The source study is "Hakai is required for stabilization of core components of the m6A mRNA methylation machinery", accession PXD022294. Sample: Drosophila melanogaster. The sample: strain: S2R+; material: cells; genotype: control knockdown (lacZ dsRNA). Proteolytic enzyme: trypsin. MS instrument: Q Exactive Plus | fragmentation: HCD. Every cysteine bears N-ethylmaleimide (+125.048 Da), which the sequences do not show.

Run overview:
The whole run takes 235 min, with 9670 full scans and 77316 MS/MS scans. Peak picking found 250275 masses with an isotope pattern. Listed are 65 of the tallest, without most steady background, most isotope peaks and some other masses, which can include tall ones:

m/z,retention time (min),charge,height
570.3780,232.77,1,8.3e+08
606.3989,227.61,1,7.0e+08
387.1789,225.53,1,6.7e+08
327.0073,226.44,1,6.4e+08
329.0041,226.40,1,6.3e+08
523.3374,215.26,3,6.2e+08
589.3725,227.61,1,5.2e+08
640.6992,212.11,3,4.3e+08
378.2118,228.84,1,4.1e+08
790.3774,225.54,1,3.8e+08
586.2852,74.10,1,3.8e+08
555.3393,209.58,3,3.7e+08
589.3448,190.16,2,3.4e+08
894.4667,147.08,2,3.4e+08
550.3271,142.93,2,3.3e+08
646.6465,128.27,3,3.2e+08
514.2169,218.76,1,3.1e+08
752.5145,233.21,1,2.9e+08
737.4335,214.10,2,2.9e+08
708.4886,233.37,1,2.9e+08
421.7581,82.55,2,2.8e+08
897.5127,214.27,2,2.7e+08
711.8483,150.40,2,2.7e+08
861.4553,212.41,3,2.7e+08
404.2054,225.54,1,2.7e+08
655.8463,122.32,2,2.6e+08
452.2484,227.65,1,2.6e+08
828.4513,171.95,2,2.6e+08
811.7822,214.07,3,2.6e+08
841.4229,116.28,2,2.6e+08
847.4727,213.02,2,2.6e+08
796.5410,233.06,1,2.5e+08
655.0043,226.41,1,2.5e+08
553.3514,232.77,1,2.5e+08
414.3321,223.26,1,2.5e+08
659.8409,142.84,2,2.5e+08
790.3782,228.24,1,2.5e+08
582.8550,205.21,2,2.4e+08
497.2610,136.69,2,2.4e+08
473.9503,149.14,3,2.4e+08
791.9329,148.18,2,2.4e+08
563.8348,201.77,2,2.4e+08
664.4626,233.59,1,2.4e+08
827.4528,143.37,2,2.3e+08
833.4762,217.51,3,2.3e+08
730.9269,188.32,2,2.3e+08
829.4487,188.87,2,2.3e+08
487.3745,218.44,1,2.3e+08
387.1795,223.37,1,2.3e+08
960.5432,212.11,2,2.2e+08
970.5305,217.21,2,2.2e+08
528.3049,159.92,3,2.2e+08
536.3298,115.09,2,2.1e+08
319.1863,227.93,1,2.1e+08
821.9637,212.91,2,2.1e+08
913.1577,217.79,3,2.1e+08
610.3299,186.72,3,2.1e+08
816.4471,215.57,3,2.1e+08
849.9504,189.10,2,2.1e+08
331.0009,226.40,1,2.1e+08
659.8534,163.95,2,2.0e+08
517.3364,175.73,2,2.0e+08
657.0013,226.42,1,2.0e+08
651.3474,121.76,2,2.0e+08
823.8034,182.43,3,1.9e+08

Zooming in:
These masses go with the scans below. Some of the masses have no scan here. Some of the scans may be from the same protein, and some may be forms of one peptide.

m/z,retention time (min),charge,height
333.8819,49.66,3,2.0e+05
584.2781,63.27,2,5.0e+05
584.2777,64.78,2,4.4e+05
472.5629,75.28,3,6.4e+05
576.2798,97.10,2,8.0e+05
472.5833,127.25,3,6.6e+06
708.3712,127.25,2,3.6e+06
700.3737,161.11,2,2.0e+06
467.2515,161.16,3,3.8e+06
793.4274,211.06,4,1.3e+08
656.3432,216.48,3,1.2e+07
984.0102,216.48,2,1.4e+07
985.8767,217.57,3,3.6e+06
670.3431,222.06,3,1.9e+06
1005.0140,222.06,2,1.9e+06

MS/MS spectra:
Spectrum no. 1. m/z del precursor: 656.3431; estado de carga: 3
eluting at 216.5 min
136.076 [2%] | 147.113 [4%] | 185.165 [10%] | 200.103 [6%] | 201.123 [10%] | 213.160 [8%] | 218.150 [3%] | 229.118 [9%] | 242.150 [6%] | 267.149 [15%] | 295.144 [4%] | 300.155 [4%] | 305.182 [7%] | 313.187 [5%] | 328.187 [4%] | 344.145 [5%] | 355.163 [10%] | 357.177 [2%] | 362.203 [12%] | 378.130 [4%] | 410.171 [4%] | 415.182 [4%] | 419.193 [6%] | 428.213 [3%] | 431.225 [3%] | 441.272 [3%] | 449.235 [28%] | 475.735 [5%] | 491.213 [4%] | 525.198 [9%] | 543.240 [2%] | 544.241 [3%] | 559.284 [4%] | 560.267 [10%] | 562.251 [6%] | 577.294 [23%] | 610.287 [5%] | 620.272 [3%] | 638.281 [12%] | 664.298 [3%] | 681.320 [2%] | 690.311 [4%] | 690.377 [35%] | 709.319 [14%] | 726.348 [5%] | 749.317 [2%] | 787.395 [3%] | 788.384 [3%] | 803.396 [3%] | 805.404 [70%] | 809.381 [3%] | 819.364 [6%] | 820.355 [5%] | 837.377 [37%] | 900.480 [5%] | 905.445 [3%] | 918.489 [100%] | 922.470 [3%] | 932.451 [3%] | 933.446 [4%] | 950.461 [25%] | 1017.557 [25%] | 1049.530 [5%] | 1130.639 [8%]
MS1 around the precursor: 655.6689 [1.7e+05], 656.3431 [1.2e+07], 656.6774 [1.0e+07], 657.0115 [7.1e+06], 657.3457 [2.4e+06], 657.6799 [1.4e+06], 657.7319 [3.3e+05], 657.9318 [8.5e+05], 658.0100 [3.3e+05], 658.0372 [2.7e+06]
Candidate peptides:
1. FFDDLAQLVLDLQSGSAK (confidence 0.99)
Source protein: Phagocyte signaling-impaired protein (psidin, Q9VDQ7)
Assigned peaks:
  147.113 y1+
  185.165 int(LV-CO)
  200.103 int(AQ)
  201.123 y2-NH3+
  213.160 int(LV)
  218.150 y2+
  229.118 int(DL)
  242.150 int(QL)
  267.149 a2+
  295.144 b2+
  300.155 int(DLA)
  305.182 y3+
  313.187 int(LAQ)
  328.187 int(VLD)
  344.145 int(DDL)
  357.177 int(DLQ)
  362.203 y4+
  378.130 int(FDD)
  410.171 b3+
  415.182 int(DDLA)
  428.213 int(DLAQ)
  431.225 y5-H2O+
  441.272 int(LVLD)
  449.235 y5+
  491.213 int(FDDL)
  525.198 b4+
  559.284 y6-H2O+
  560.267 y6-NH3+
  577.294 y6+
  610.287 a5+
  620.272 b5-H2O+
  638.281 b5+
  681.320 a6+
  690.377 y7+
  709.319 b6+
  787.395 y8-H2O+
  788.384 y8-NH3+
  805.404 y8+
  809.381 a7+
  819.364 b7-H2O+
  820.355 b7-NH3+
  837.377 b7+
  900.480 y9-H2O+
  918.489 y9+
  922.470 a8+
  932.451 b8-H2O+
  950.461 b8+
  1017.557 y10+
  1049.530 b9+
  1130.639 y11+

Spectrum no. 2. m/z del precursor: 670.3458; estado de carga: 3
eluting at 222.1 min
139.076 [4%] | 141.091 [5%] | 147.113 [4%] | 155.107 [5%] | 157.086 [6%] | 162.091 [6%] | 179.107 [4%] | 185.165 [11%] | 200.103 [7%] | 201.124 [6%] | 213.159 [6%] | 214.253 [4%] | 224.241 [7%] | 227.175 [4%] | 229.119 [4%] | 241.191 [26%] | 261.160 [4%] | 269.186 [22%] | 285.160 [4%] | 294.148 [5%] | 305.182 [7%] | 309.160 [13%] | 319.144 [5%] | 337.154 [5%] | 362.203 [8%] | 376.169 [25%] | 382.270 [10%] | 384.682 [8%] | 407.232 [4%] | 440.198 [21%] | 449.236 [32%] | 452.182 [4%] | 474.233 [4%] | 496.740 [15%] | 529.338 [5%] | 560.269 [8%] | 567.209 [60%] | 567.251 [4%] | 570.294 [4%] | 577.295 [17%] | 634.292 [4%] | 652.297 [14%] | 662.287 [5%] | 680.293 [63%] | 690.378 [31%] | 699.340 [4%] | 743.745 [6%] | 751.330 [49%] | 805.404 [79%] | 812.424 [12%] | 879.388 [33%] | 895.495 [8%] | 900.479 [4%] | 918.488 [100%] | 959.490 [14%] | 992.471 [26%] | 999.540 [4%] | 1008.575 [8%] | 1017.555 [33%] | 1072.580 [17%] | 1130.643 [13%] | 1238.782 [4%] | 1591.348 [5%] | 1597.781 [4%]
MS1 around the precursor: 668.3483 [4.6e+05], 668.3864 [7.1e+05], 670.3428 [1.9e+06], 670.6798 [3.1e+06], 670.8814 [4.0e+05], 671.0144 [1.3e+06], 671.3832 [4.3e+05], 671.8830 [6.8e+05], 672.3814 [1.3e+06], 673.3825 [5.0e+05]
Relative to scan 1, the neutral mass is about 42.01 Da heavier. Recurring here: scan 1's y4+, y5+, y6+, y7+, y8+, y9+, y10+ and y11+. Moved by the same mass: scan 1's b2+ to 337.154, b3+ to 452.182, b4+ to 567.209, b5+ to 680.293, b6+ to 751.330.
Candidate peptides:
1. [Acetyl]-FFDDLAQLVLDLQSGSAK (confidence 0.90)
Source protein: Phagocyte signaling-impaired protein (psidin, Q9VDQ7)
Assigned peaks:
  147.113 y1+
  162.091 a1+
  185.165 int(LV-CO)
  200.103 int(AQ)
  201.124 y2-NH3+
  213.159 int(LV)
  229.119 int(DL)
  305.182 y3+
  309.160 a2+
  319.144 b2-H2O+
  337.154 b2+
  362.203 y4+
  449.236 y5+
  452.182 b3+
  560.269 y6-NH3+
  567.209 b4+
  577.295 y6+
  652.297 a5+
  662.287 b5-H2O+
  680.293 b5+
  690.378 y7+
  751.330 b6+
  805.404 y8+
  879.388 b7+
  900.479 y9-H2O+
  918.488 y9+
  992.471 b8+
  999.540 y10-H2O+
  1017.555 y10+
  1130.643 y11+

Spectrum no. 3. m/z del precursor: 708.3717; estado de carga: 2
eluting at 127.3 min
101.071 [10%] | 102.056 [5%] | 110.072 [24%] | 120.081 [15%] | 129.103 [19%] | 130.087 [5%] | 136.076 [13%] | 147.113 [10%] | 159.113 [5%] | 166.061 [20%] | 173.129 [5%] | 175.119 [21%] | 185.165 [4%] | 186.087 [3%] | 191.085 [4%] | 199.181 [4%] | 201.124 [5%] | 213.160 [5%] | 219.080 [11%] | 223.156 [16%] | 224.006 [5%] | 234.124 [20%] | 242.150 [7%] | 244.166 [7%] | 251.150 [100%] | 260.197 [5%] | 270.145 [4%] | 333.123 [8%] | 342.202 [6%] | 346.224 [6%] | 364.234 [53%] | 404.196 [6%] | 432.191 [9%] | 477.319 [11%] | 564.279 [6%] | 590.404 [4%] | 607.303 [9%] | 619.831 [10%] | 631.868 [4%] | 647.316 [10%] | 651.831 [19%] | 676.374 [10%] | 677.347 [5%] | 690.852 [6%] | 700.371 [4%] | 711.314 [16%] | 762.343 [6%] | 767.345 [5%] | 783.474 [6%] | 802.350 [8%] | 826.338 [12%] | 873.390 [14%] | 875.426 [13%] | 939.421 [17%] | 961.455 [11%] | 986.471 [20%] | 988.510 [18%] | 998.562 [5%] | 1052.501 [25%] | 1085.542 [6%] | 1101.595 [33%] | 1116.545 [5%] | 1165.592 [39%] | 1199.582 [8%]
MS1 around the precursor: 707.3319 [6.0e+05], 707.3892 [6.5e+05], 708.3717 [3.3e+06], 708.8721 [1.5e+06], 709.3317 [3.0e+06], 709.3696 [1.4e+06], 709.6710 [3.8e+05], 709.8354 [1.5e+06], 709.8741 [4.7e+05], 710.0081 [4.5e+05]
Candidate peptides:
1. LHLLLDM[Oxidation]PYER (confidence 0.99)
Source protein: Phagocyte signaling-impaired protein (psidin, Q9VDQ7)
Assigned peaks:
  102.056 immonium E
  110.072 immonium H
  136.076 immonium Y
  175.119 y1+
  223.156 a2+
  251.150 b2+
  342.202 int(LLD)
  346.224 b3-H2O+
  364.234 b3+
  477.319 b4+
  564.279 y4+
  590.404 b5+
  619.831 y10-CH4SO++
  647.316 y5-CH4SO+
  651.831 y10++
  676.374 precursor-CH4SO++
  711.314 y5+
  762.343 y6-CH4SO+
  826.338 y6+
  875.426 y7-CH4SO+
  939.421 y7+
  988.510 y8-CH4SO+
  1052.501 y8+
  1101.595 y9-CH4SO+
  1165.592 y9+
Likely also present: M[Oxidation]ANVLADCNGLR, charge 2, m/z 709.33; its peaks: b2+ 219.080, b3+ 333.123, b4+ 432.191, y6+ 802.350, y7+ 873.390, y8+ 986.471, y9+ 1085.542, y10+ 1199.582

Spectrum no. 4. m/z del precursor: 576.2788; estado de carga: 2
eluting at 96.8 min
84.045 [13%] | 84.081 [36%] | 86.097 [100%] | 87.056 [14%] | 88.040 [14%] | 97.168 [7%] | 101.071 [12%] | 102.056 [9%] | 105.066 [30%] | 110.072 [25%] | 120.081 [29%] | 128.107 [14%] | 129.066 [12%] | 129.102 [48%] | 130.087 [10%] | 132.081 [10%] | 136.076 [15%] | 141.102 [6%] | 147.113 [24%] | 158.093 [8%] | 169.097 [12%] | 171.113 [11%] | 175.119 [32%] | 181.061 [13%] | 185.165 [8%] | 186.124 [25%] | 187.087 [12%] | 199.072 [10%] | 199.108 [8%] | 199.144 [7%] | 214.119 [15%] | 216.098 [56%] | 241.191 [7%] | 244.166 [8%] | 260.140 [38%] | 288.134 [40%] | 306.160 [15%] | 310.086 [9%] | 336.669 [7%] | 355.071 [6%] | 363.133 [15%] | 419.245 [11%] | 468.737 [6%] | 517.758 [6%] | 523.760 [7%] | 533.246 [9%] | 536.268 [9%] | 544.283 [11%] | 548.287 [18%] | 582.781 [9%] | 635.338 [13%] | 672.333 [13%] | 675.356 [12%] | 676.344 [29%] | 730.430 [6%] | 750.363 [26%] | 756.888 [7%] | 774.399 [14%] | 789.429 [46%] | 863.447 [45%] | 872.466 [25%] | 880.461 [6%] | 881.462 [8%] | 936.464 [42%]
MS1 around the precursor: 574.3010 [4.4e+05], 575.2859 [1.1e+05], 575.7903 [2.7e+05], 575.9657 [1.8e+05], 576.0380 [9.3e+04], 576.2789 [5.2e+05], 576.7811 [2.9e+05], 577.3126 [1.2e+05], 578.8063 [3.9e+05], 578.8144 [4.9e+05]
Candidate peptides:
1. SQM[Oxidation]LQELMR (confidence 0.99)
Source protein: Phagocyte signaling-impaired protein (psidin, Q9VDQ7)
Assigned peaks:
  84.045 immonium E-H2O
  86.097 immonium L/I
  101.071 immonium Q
  102.056 immonium E
  158.093 y1-NH3+
  175.119 y1+
  199.072 b2-NH3+
  216.098 b2+
  306.160 y2+
  363.133 b3+
  419.245 y3+
  468.737 y7++
  523.760 y8-H2O++
  544.283 precursor-CH4SO++
  548.287 y4+
  676.344 y5+
  789.429 y6+
  872.466 y7-CH4SO+
  936.464 y7+
Likely also present: TWIDVSGSSAK, charge 2, m/z 575.79; its peaks: y1+ 147.113, b2+ 288.134, y6+ 536.268, y7+ 635.338, y8+ 750.363, y9+ 863.447

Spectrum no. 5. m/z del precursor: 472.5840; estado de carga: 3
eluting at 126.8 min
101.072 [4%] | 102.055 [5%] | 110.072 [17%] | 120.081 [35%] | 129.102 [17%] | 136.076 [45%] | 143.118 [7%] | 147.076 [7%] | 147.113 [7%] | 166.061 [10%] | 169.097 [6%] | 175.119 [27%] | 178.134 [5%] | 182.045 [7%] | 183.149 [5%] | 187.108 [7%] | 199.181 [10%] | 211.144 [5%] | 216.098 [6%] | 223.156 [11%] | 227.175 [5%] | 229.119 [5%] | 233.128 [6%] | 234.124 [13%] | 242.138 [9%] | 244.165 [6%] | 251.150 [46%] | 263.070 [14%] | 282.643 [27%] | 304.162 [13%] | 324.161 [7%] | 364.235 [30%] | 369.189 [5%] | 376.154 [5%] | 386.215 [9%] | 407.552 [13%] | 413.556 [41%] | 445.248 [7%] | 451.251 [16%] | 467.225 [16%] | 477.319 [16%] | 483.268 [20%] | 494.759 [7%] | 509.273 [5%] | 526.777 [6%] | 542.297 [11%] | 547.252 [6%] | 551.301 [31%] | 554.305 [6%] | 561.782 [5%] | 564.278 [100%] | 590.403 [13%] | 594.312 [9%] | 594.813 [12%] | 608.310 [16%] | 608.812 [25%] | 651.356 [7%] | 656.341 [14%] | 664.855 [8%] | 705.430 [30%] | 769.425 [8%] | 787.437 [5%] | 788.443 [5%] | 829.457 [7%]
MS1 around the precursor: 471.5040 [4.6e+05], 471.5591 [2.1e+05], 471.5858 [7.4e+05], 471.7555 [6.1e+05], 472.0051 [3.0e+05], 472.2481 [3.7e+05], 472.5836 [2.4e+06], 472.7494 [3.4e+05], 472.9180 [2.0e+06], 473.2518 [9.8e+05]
Same neutral mass as scan 3, at another charge. Recurring here: that scan's b2+, b3+, b4+, b5+, y1+ and y4+.
Candidate peptides:
1. LHLLLDM[Oxidation]PYER (confidence 0.99)
Source protein: Phagocyte signaling-impaired protein (psidin, Q9VDQ7)
Assigned peaks:
  102.055 immonium E
  110.072 immonium H
  136.076 immonium Y
  175.119 y1+
  199.181 int(LL-CO)
  223.156 a2+
  227.175 int(LL)
  229.119 int(LD)
  251.150 b2+
  263.070 int(DM[Oxidation])
  282.643 y4++
  304.162 y2+
  364.235 b3+
  376.154 int(LDM[Oxidation])
  451.251 precursor-CH4SO+++
  467.225 y3+
  477.319 b4+
  547.252 y4-NH3+
  564.278 y4+
  590.403 b5+
  705.430 b6+

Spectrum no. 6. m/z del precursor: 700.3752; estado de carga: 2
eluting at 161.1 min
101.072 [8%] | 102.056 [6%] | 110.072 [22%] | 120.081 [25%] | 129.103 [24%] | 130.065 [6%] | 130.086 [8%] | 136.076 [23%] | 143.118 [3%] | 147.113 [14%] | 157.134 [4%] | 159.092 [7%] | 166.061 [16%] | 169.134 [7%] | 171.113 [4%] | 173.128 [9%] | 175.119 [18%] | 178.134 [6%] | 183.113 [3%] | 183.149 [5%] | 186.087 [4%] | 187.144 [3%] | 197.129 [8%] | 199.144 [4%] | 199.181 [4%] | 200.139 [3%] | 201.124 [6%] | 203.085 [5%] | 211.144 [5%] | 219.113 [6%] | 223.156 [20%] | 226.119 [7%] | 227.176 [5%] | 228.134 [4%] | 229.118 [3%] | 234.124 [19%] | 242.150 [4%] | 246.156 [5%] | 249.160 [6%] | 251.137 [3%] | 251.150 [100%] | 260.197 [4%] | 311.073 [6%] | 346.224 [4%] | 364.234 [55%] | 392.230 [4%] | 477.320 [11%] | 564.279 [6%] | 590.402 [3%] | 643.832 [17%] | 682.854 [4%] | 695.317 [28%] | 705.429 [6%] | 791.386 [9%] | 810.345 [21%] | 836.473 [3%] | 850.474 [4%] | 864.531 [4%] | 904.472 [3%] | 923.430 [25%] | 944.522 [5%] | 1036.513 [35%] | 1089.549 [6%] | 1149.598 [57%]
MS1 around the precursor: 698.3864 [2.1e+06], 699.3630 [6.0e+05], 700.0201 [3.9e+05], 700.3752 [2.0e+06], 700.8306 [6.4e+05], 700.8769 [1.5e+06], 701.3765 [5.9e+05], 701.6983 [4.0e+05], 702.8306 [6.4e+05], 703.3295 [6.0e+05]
Compared with scan 3, the neutral mass is about 15.99 Da lighter. Shared peaks include scan 3's b2+, b3+, b4+, b5+, y1+ and y4+. Moved by the same mass: that scan's y5+ to 695.317, y6+ to 810.345, y7+ to 923.430, y8+ to 1036.513, y9+ to 1149.598.
Candidate peptides:
1. LHLLLDMPYER (confidence 0.99)
Source protein: Phagocyte signaling-impaired protein (psidin, Q9VDQ7)
Assigned peaks:
  102.056 immonium E
  110.072 immonium H
  136.076 immonium Y
  175.119 y1+
  199.181 int(LL-CO)
  201.124 int(LD-CO)
  223.156 a2+
  227.176 int(LL)
  229.118 int(LD)
  251.150 b2+
  346.224 b3-H2O+
  364.234 b3+
  477.320 b4+
  564.279 y4+
  590.402 b5+
  643.832 y10++
  695.317 y5+
  705.429 b6+
  810.345 y6+
  836.473 b7+
  923.430 y7+
  1036.513 y8+
  1149.598 y9+

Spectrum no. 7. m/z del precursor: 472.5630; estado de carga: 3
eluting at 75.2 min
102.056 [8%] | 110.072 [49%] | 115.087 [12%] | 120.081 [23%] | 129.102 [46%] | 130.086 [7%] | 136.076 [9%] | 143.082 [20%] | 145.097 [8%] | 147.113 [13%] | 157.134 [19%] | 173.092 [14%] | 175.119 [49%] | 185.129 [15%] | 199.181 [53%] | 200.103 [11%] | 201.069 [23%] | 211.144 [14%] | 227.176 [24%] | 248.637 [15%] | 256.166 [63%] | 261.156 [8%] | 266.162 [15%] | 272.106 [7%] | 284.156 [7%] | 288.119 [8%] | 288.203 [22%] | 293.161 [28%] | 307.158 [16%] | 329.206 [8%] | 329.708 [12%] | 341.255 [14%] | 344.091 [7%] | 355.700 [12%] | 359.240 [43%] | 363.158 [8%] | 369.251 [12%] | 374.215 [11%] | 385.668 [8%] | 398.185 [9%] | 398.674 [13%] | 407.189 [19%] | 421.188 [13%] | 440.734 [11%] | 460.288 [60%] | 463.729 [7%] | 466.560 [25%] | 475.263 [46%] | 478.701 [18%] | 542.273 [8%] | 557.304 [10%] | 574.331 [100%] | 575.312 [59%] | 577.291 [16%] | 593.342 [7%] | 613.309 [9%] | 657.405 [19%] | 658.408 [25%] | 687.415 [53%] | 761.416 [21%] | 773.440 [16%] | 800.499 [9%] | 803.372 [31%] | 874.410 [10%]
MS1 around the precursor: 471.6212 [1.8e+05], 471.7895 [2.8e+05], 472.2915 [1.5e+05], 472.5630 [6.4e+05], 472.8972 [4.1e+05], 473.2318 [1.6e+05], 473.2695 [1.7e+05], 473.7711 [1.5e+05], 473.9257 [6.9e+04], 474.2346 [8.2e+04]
Candidate peptides:
1. HKFEACDTAIR (confidence 0.99)
Source protein: Phagocyte signaling-impaired protein (psidin, Q9VDQ7)
Assigned peaks:
  102.056 immonium E
  110.072 immonium H
  120.081 immonium F
  175.119 y1+
  266.162 b2+
  288.119 int(DTA)
  288.203 y2+
  307.158 b5++
  359.240 y3+
  421.188 b6++
  460.288 y4+
  466.560 precursor-H2O+++
  478.701 b7++
  542.273 b4+
  557.304 y5-H2O+
  575.312 y5+
  613.309 b5+
  803.372 y6+
  874.410 y7+
Likely also present: AALIVTAQR, charge 2, m/z 471.79; its peaks: b2+ 143.082, b3+ 256.166, b4+ 369.251, y3+ 374.215, y4+ 475.263, y5+ 574.331, y6+ 687.415, y7+ 800.499

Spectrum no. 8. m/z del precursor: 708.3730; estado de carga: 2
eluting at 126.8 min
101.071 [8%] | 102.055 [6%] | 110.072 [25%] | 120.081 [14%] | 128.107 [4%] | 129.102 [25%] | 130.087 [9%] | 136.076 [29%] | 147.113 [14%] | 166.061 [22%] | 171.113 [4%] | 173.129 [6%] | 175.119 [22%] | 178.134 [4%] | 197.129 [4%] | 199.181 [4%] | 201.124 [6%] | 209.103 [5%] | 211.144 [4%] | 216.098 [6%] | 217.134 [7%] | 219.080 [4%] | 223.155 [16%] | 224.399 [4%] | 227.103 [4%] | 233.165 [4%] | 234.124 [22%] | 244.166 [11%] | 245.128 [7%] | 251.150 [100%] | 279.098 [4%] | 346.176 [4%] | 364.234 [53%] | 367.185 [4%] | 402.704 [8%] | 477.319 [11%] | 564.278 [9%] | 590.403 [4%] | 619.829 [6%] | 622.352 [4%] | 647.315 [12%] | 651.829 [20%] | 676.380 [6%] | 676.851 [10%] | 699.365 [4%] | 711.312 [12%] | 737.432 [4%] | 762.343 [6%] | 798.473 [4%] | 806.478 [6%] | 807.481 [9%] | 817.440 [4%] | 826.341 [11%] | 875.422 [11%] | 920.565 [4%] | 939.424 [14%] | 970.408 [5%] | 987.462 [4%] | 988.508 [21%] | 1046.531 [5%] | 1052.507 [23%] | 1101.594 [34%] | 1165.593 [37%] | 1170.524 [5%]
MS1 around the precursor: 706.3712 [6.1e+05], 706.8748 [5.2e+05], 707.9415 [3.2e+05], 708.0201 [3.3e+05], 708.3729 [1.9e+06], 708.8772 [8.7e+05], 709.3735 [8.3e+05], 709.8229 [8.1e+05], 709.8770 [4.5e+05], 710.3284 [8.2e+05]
The same neutral mass as scan 5, at another charge and at about the same time. The peaks in common include that scan's b2+, b3+, b4+, b5+, y1+ and y4+.
Candidate peptides:
1. LHLLLDM[Oxidation]PYER (confidence 0.99)
Source protein: Phagocyte signaling-impaired protein (psidin, Q9VDQ7)
Assigned peaks:
  102.055 immonium E
  110.072 immonium H
  136.076 immonium Y
  175.119 y1+
  223.155 a2+
  251.150 b2+
  364.234 b3+
  477.319 b4+
  564.278 y4+
  590.403 b5+
  619.829 y10-CH4SO++
  647.315 y5-CH4SO+
  651.829 y10++
  699.365 precursor-H2O++
  711.312 y5+
  762.343 y6-CH4SO+
  826.341 y6+
  875.422 y7-CH4SO+
  939.424 y7+
  988.508 y8-CH4SO+
  1052.507 y8+
  1101.594 y9-CH4SO+
  1165.593 y9+

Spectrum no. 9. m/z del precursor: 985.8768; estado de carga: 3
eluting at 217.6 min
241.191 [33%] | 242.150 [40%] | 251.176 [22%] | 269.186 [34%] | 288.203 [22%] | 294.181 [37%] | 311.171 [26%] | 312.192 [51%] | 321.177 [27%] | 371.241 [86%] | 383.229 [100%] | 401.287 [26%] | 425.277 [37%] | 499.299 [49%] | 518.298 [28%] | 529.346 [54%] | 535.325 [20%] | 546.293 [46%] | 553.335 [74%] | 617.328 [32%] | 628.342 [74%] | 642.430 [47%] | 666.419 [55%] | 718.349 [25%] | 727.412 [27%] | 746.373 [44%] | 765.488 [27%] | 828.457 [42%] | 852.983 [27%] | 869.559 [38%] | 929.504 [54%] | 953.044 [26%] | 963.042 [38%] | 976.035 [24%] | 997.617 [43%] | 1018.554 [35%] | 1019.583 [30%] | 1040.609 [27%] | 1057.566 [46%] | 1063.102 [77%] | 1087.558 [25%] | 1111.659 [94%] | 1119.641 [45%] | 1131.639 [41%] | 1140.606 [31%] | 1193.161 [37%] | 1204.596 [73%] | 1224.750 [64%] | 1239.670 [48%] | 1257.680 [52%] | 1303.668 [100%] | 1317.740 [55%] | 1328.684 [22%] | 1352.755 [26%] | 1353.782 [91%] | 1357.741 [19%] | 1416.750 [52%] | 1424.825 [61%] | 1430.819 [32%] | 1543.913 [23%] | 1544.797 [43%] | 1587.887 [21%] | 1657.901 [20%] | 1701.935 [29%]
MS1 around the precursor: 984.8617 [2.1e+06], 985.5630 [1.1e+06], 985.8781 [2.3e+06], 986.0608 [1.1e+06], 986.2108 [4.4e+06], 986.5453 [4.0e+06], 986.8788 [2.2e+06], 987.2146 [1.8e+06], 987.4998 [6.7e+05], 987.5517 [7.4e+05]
Candidate peptides:
1. VAASLEM[Oxidation]LSLYAFLLSVLNDKLQVSSK (confidence 0.99)
Source protein: Phagocyte signaling-impaired protein (psidin, Q9VDQ7)
Assigned peaks:
  242.150 b3+
  311.171 b4-H2O+
  321.177 y3+
  718.349 b7+
  963.042 y17++
  1018.554 y9+
  1019.583 y18++
  1063.102 y19++
  1119.641 y20++
  1131.639 y10+
  1193.161 y21++
  1257.680 y22++
  1317.740 y12+
  1357.741 y24++
  1430.819 y13+
  1543.913 y14+

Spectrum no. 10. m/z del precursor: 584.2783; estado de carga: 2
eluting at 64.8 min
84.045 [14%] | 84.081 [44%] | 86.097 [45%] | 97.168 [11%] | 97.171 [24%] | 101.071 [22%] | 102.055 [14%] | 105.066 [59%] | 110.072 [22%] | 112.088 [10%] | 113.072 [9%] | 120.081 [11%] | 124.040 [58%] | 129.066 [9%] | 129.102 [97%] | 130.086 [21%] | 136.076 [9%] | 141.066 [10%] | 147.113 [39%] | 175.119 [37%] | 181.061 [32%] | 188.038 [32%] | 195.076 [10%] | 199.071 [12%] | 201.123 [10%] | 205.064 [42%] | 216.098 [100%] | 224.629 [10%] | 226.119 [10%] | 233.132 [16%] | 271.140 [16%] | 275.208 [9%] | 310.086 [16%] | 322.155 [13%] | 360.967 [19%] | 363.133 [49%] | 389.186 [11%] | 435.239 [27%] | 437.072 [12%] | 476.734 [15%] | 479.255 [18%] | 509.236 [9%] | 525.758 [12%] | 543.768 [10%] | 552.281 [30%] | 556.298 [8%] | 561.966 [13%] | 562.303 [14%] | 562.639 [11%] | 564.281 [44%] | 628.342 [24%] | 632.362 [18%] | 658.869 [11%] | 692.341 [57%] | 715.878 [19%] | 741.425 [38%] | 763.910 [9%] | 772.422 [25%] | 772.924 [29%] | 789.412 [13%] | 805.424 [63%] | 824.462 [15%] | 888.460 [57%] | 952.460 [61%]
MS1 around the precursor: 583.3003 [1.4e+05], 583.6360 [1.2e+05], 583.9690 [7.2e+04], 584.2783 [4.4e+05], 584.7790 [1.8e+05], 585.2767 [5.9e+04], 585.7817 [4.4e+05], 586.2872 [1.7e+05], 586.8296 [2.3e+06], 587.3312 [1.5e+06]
Compared with scan 4, the neutral mass is about 16.00 Da heavier. Recurring here: scan 4's b2+, b3+ and y1+. Moved by the same mass: that scan's y2+ to 322.155, y3+ to 435.239, y4+ to 564.281, y5+ to 692.341, y6+ to 805.424.
Candidate peptides:
1. SQM[Oxidation]LQELM[Oxidation]R (confidence 0.99)
Source protein: Phagocyte signaling-impaired protein (psidin, Q9VDQ7)
Assigned peaks:
  84.045 immonium E-H2O
  86.097 immonium L/I
  101.071 immonium Q
  102.055 immonium E
  112.088 immonium R-NH3
  175.119 y1+
  199.071 b2-NH3+
  216.098 b2+
  322.155 y2+
  363.133 b3+
  389.186 int(QM[Oxidation]L)
  435.239 y3+
  476.734 y7++
  552.281 precursor-CH4SO++
  564.281 y4+
  628.342 y5-CH4SO+
  692.341 y5+
  741.425 y6-CH4SO+
  805.424 y6+
  888.460 y7-CH4SO+
  952.460 y7+

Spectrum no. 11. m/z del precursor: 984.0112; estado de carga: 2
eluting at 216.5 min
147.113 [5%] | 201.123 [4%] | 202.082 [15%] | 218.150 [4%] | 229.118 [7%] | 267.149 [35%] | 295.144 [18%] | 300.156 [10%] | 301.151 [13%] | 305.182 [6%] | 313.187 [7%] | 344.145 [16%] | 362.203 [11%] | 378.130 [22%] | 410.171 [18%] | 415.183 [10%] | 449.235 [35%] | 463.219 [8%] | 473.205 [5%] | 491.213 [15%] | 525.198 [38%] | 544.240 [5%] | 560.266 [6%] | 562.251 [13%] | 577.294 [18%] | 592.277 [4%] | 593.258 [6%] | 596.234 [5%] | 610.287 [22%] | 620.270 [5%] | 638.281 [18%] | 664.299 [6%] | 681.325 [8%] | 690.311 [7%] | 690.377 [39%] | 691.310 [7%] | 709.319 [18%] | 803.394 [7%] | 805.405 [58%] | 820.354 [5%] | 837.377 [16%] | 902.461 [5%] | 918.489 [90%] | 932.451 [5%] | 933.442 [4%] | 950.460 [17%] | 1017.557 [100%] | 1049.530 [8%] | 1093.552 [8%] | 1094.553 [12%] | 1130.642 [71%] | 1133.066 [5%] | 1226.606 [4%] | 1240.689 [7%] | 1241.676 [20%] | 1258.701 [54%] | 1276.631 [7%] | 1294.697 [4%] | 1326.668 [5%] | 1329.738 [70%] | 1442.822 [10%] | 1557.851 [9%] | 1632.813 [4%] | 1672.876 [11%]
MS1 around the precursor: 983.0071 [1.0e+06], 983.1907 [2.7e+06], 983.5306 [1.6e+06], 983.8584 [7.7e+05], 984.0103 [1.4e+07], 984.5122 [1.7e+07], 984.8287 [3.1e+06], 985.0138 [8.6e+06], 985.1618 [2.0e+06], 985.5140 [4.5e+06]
Same neutral mass as scan 1, at another charge and at about the same time. Shared peaks include that scan's y4+, y5+, y6+, y7+, y8+, y9+, y10+ and y11+.
Candidate peptides:
1. FFDDLAQLVLDLQSGSAK (confidence 0.99)
Source protein: Phagocyte signaling-impaired protein (psidin, Q9VDQ7)
Assigned peaks:
  147.113 y1+
  201.123 y2-NH3+
  218.150 y2+
  229.118 int(DL)
  267.149 a2+
  295.144 b2+
  300.156 int(DLA)
  305.182 y3+
  313.187 int(LAQ)
  344.145 int(DDL)
  362.203 y4+
  378.130 int(FDD)
  410.171 b3+
  415.183 int(DDLA)
  449.235 y5+
  491.213 int(FDDL)
  525.198 b4+
  560.266 y6-NH3+
  577.294 y6+
  610.287 a5+
  620.270 b5-H2O+
  638.281 b5+
  681.325 a6+
  690.377 y7+
  691.310 b6-H2O+
  709.319 b6+
  805.405 y8+
  820.354 b7-NH3+
  837.377 b7+
  918.489 y9+
  932.451 b8-H2O+
  933.442 b8-NH3+
  950.460 b8+
  1017.557 y10+
  1049.530 b9+
  1130.642 y11+
  1240.689 y12-H2O+
  1241.676 y12-NH3+
  1258.701 y12+
  1329.738 y13+
  1442.822 y14+
  1557.851 y15+
  1672.876 y16+

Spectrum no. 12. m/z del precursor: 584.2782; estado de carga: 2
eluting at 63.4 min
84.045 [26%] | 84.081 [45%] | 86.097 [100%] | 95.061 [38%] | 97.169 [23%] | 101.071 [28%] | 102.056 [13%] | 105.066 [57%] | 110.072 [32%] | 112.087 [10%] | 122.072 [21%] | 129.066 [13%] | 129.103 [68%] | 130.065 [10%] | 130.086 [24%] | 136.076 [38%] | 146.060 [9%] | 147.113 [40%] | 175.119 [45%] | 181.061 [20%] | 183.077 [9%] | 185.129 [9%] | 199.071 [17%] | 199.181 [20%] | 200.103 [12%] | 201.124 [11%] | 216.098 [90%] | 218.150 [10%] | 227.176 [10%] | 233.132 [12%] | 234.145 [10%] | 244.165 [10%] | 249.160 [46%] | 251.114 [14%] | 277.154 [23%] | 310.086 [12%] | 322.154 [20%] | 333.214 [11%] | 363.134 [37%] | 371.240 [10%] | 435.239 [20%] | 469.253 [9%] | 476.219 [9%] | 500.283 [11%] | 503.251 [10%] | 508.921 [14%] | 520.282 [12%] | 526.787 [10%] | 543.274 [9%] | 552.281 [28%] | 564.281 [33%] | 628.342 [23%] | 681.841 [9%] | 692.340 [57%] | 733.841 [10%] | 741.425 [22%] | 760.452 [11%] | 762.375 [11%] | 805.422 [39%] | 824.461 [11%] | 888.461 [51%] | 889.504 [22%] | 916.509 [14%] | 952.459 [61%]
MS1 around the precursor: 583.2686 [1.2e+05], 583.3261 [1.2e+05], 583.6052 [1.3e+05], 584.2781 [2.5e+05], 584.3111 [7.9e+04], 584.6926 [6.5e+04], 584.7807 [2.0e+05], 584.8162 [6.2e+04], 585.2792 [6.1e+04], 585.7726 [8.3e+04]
The same precursor as scan 10. Recurring here: that scan's b3+, y1+, y2+, y3+, y4+, y5+, y6+ and y7+.
Candidate peptides:
1. SQM[Oxidation]LQELM[Oxidation]R (confidence 0.99)
Source protein: Phagocyte signaling-impaired protein (psidin, Q9VDQ7)
Assigned peaks:
  84.045 immonium E-H2O
  86.097 immonium L/I
  101.071 immonium Q
  102.056 immonium E
  112.087 immonium R-NH3
  175.119 y1+
  199.071 b2-NH3+
  216.098 b2+
  322.154 y2+
  363.134 b3+
  371.240 y3-CH4SO+
  435.239 y3+
  476.219 b4+
  500.283 y4-CH4SO+
  552.281 precursor-CH4SO++
  564.281 y4+
  628.342 y5-CH4SO+
  692.340 y5+
  741.425 y6-CH4SO+
  805.422 y6+
  888.461 y7-CH4SO+
  952.459 y7+

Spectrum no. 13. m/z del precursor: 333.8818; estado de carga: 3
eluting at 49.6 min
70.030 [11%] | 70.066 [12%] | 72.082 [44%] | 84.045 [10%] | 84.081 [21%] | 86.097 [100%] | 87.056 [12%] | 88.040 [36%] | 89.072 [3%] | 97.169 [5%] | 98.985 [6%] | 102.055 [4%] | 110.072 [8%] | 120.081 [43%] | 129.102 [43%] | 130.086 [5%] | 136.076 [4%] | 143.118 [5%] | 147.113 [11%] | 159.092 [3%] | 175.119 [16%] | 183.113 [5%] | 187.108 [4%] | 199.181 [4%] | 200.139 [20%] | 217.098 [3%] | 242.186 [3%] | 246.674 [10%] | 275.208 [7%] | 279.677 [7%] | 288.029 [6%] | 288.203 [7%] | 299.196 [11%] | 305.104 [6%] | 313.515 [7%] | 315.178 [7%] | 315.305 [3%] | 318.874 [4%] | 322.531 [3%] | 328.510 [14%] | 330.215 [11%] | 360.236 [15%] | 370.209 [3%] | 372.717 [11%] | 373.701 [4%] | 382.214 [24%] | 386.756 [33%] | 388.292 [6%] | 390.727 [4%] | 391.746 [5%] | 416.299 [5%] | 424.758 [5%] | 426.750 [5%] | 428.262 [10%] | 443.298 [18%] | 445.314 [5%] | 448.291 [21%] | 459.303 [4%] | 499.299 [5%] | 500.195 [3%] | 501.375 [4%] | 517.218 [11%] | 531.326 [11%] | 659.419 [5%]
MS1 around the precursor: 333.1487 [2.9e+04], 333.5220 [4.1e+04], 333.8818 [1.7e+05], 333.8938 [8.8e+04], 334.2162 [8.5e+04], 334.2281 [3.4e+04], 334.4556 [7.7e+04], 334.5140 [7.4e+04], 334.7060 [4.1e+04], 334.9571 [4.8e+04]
Candidate peptides:
1. NLLKDKIR (confidence 0.99)
Source protein: Phagocyte signaling-impaired protein (psidin, Q9VDQ7)
Assigned peaks:
  84.081 immonium K-NH3
  86.097 immonium L/I
  87.056 a1+
  88.040 immonium D
  175.119 y1+
  200.139 a2+
  288.203 y2+
  330.215 y5++
  386.756 y6++
  416.299 y3+
  443.298 y7++
  531.326 y4+
  659.419 y5+
Likely also present: RASLALIKK, charge 3, m/z 333.89; its peaks: y1+ 147.113, y2+ 275.208, b3+ 315.178, y3+ 388.292, b4+ 428.262, b5+ 499.299, y4+ 501.375

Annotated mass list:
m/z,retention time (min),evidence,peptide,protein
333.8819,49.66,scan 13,NLLKDKIR,psidin
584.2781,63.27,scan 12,SQM[Oxidation]LQELM[Oxidation]R,psidin
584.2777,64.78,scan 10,SQM[Oxidation]LQELM[Oxidation]R,psidin
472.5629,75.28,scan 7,HKFEACDTAIR,psidin
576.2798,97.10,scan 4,SQM[Oxidation]LQELMR,psidin
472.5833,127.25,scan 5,LHLLLDM[Oxidation]PYER,psidin
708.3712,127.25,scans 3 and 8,LHLLLDM[Oxidation]PYER,psidin
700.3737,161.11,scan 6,LHLLLDMPYER,psidin
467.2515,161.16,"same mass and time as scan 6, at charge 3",LHLLLDMPYER,psidin
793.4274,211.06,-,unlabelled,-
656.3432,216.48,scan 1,FFDDLAQLVLDLQSGSAK,psidin
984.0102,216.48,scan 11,FFDDLAQLVLDLQSGSAK,psidin
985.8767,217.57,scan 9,VAASLEM[Oxidation]LSLYAFLLSVLNDKLQVSSK,psidin
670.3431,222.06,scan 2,[Acetyl]-FFDDLAQLVLDLQSGSAK,psidin
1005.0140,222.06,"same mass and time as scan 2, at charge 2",[Acetyl]-FFDDLAQLVLDLQSGSAK,psidin

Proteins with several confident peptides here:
- Scans 1, 2, 3, 4, 5, 6, 7, 8, 9, 10, 11, 12 and 13: 6 peptides of Phagocyte signaling-impaired protein (psidin, Q9VDQ7). These scans cover residues 743-771, 816-842, 866-874, 878-888 and 937-944 of its 948 residues.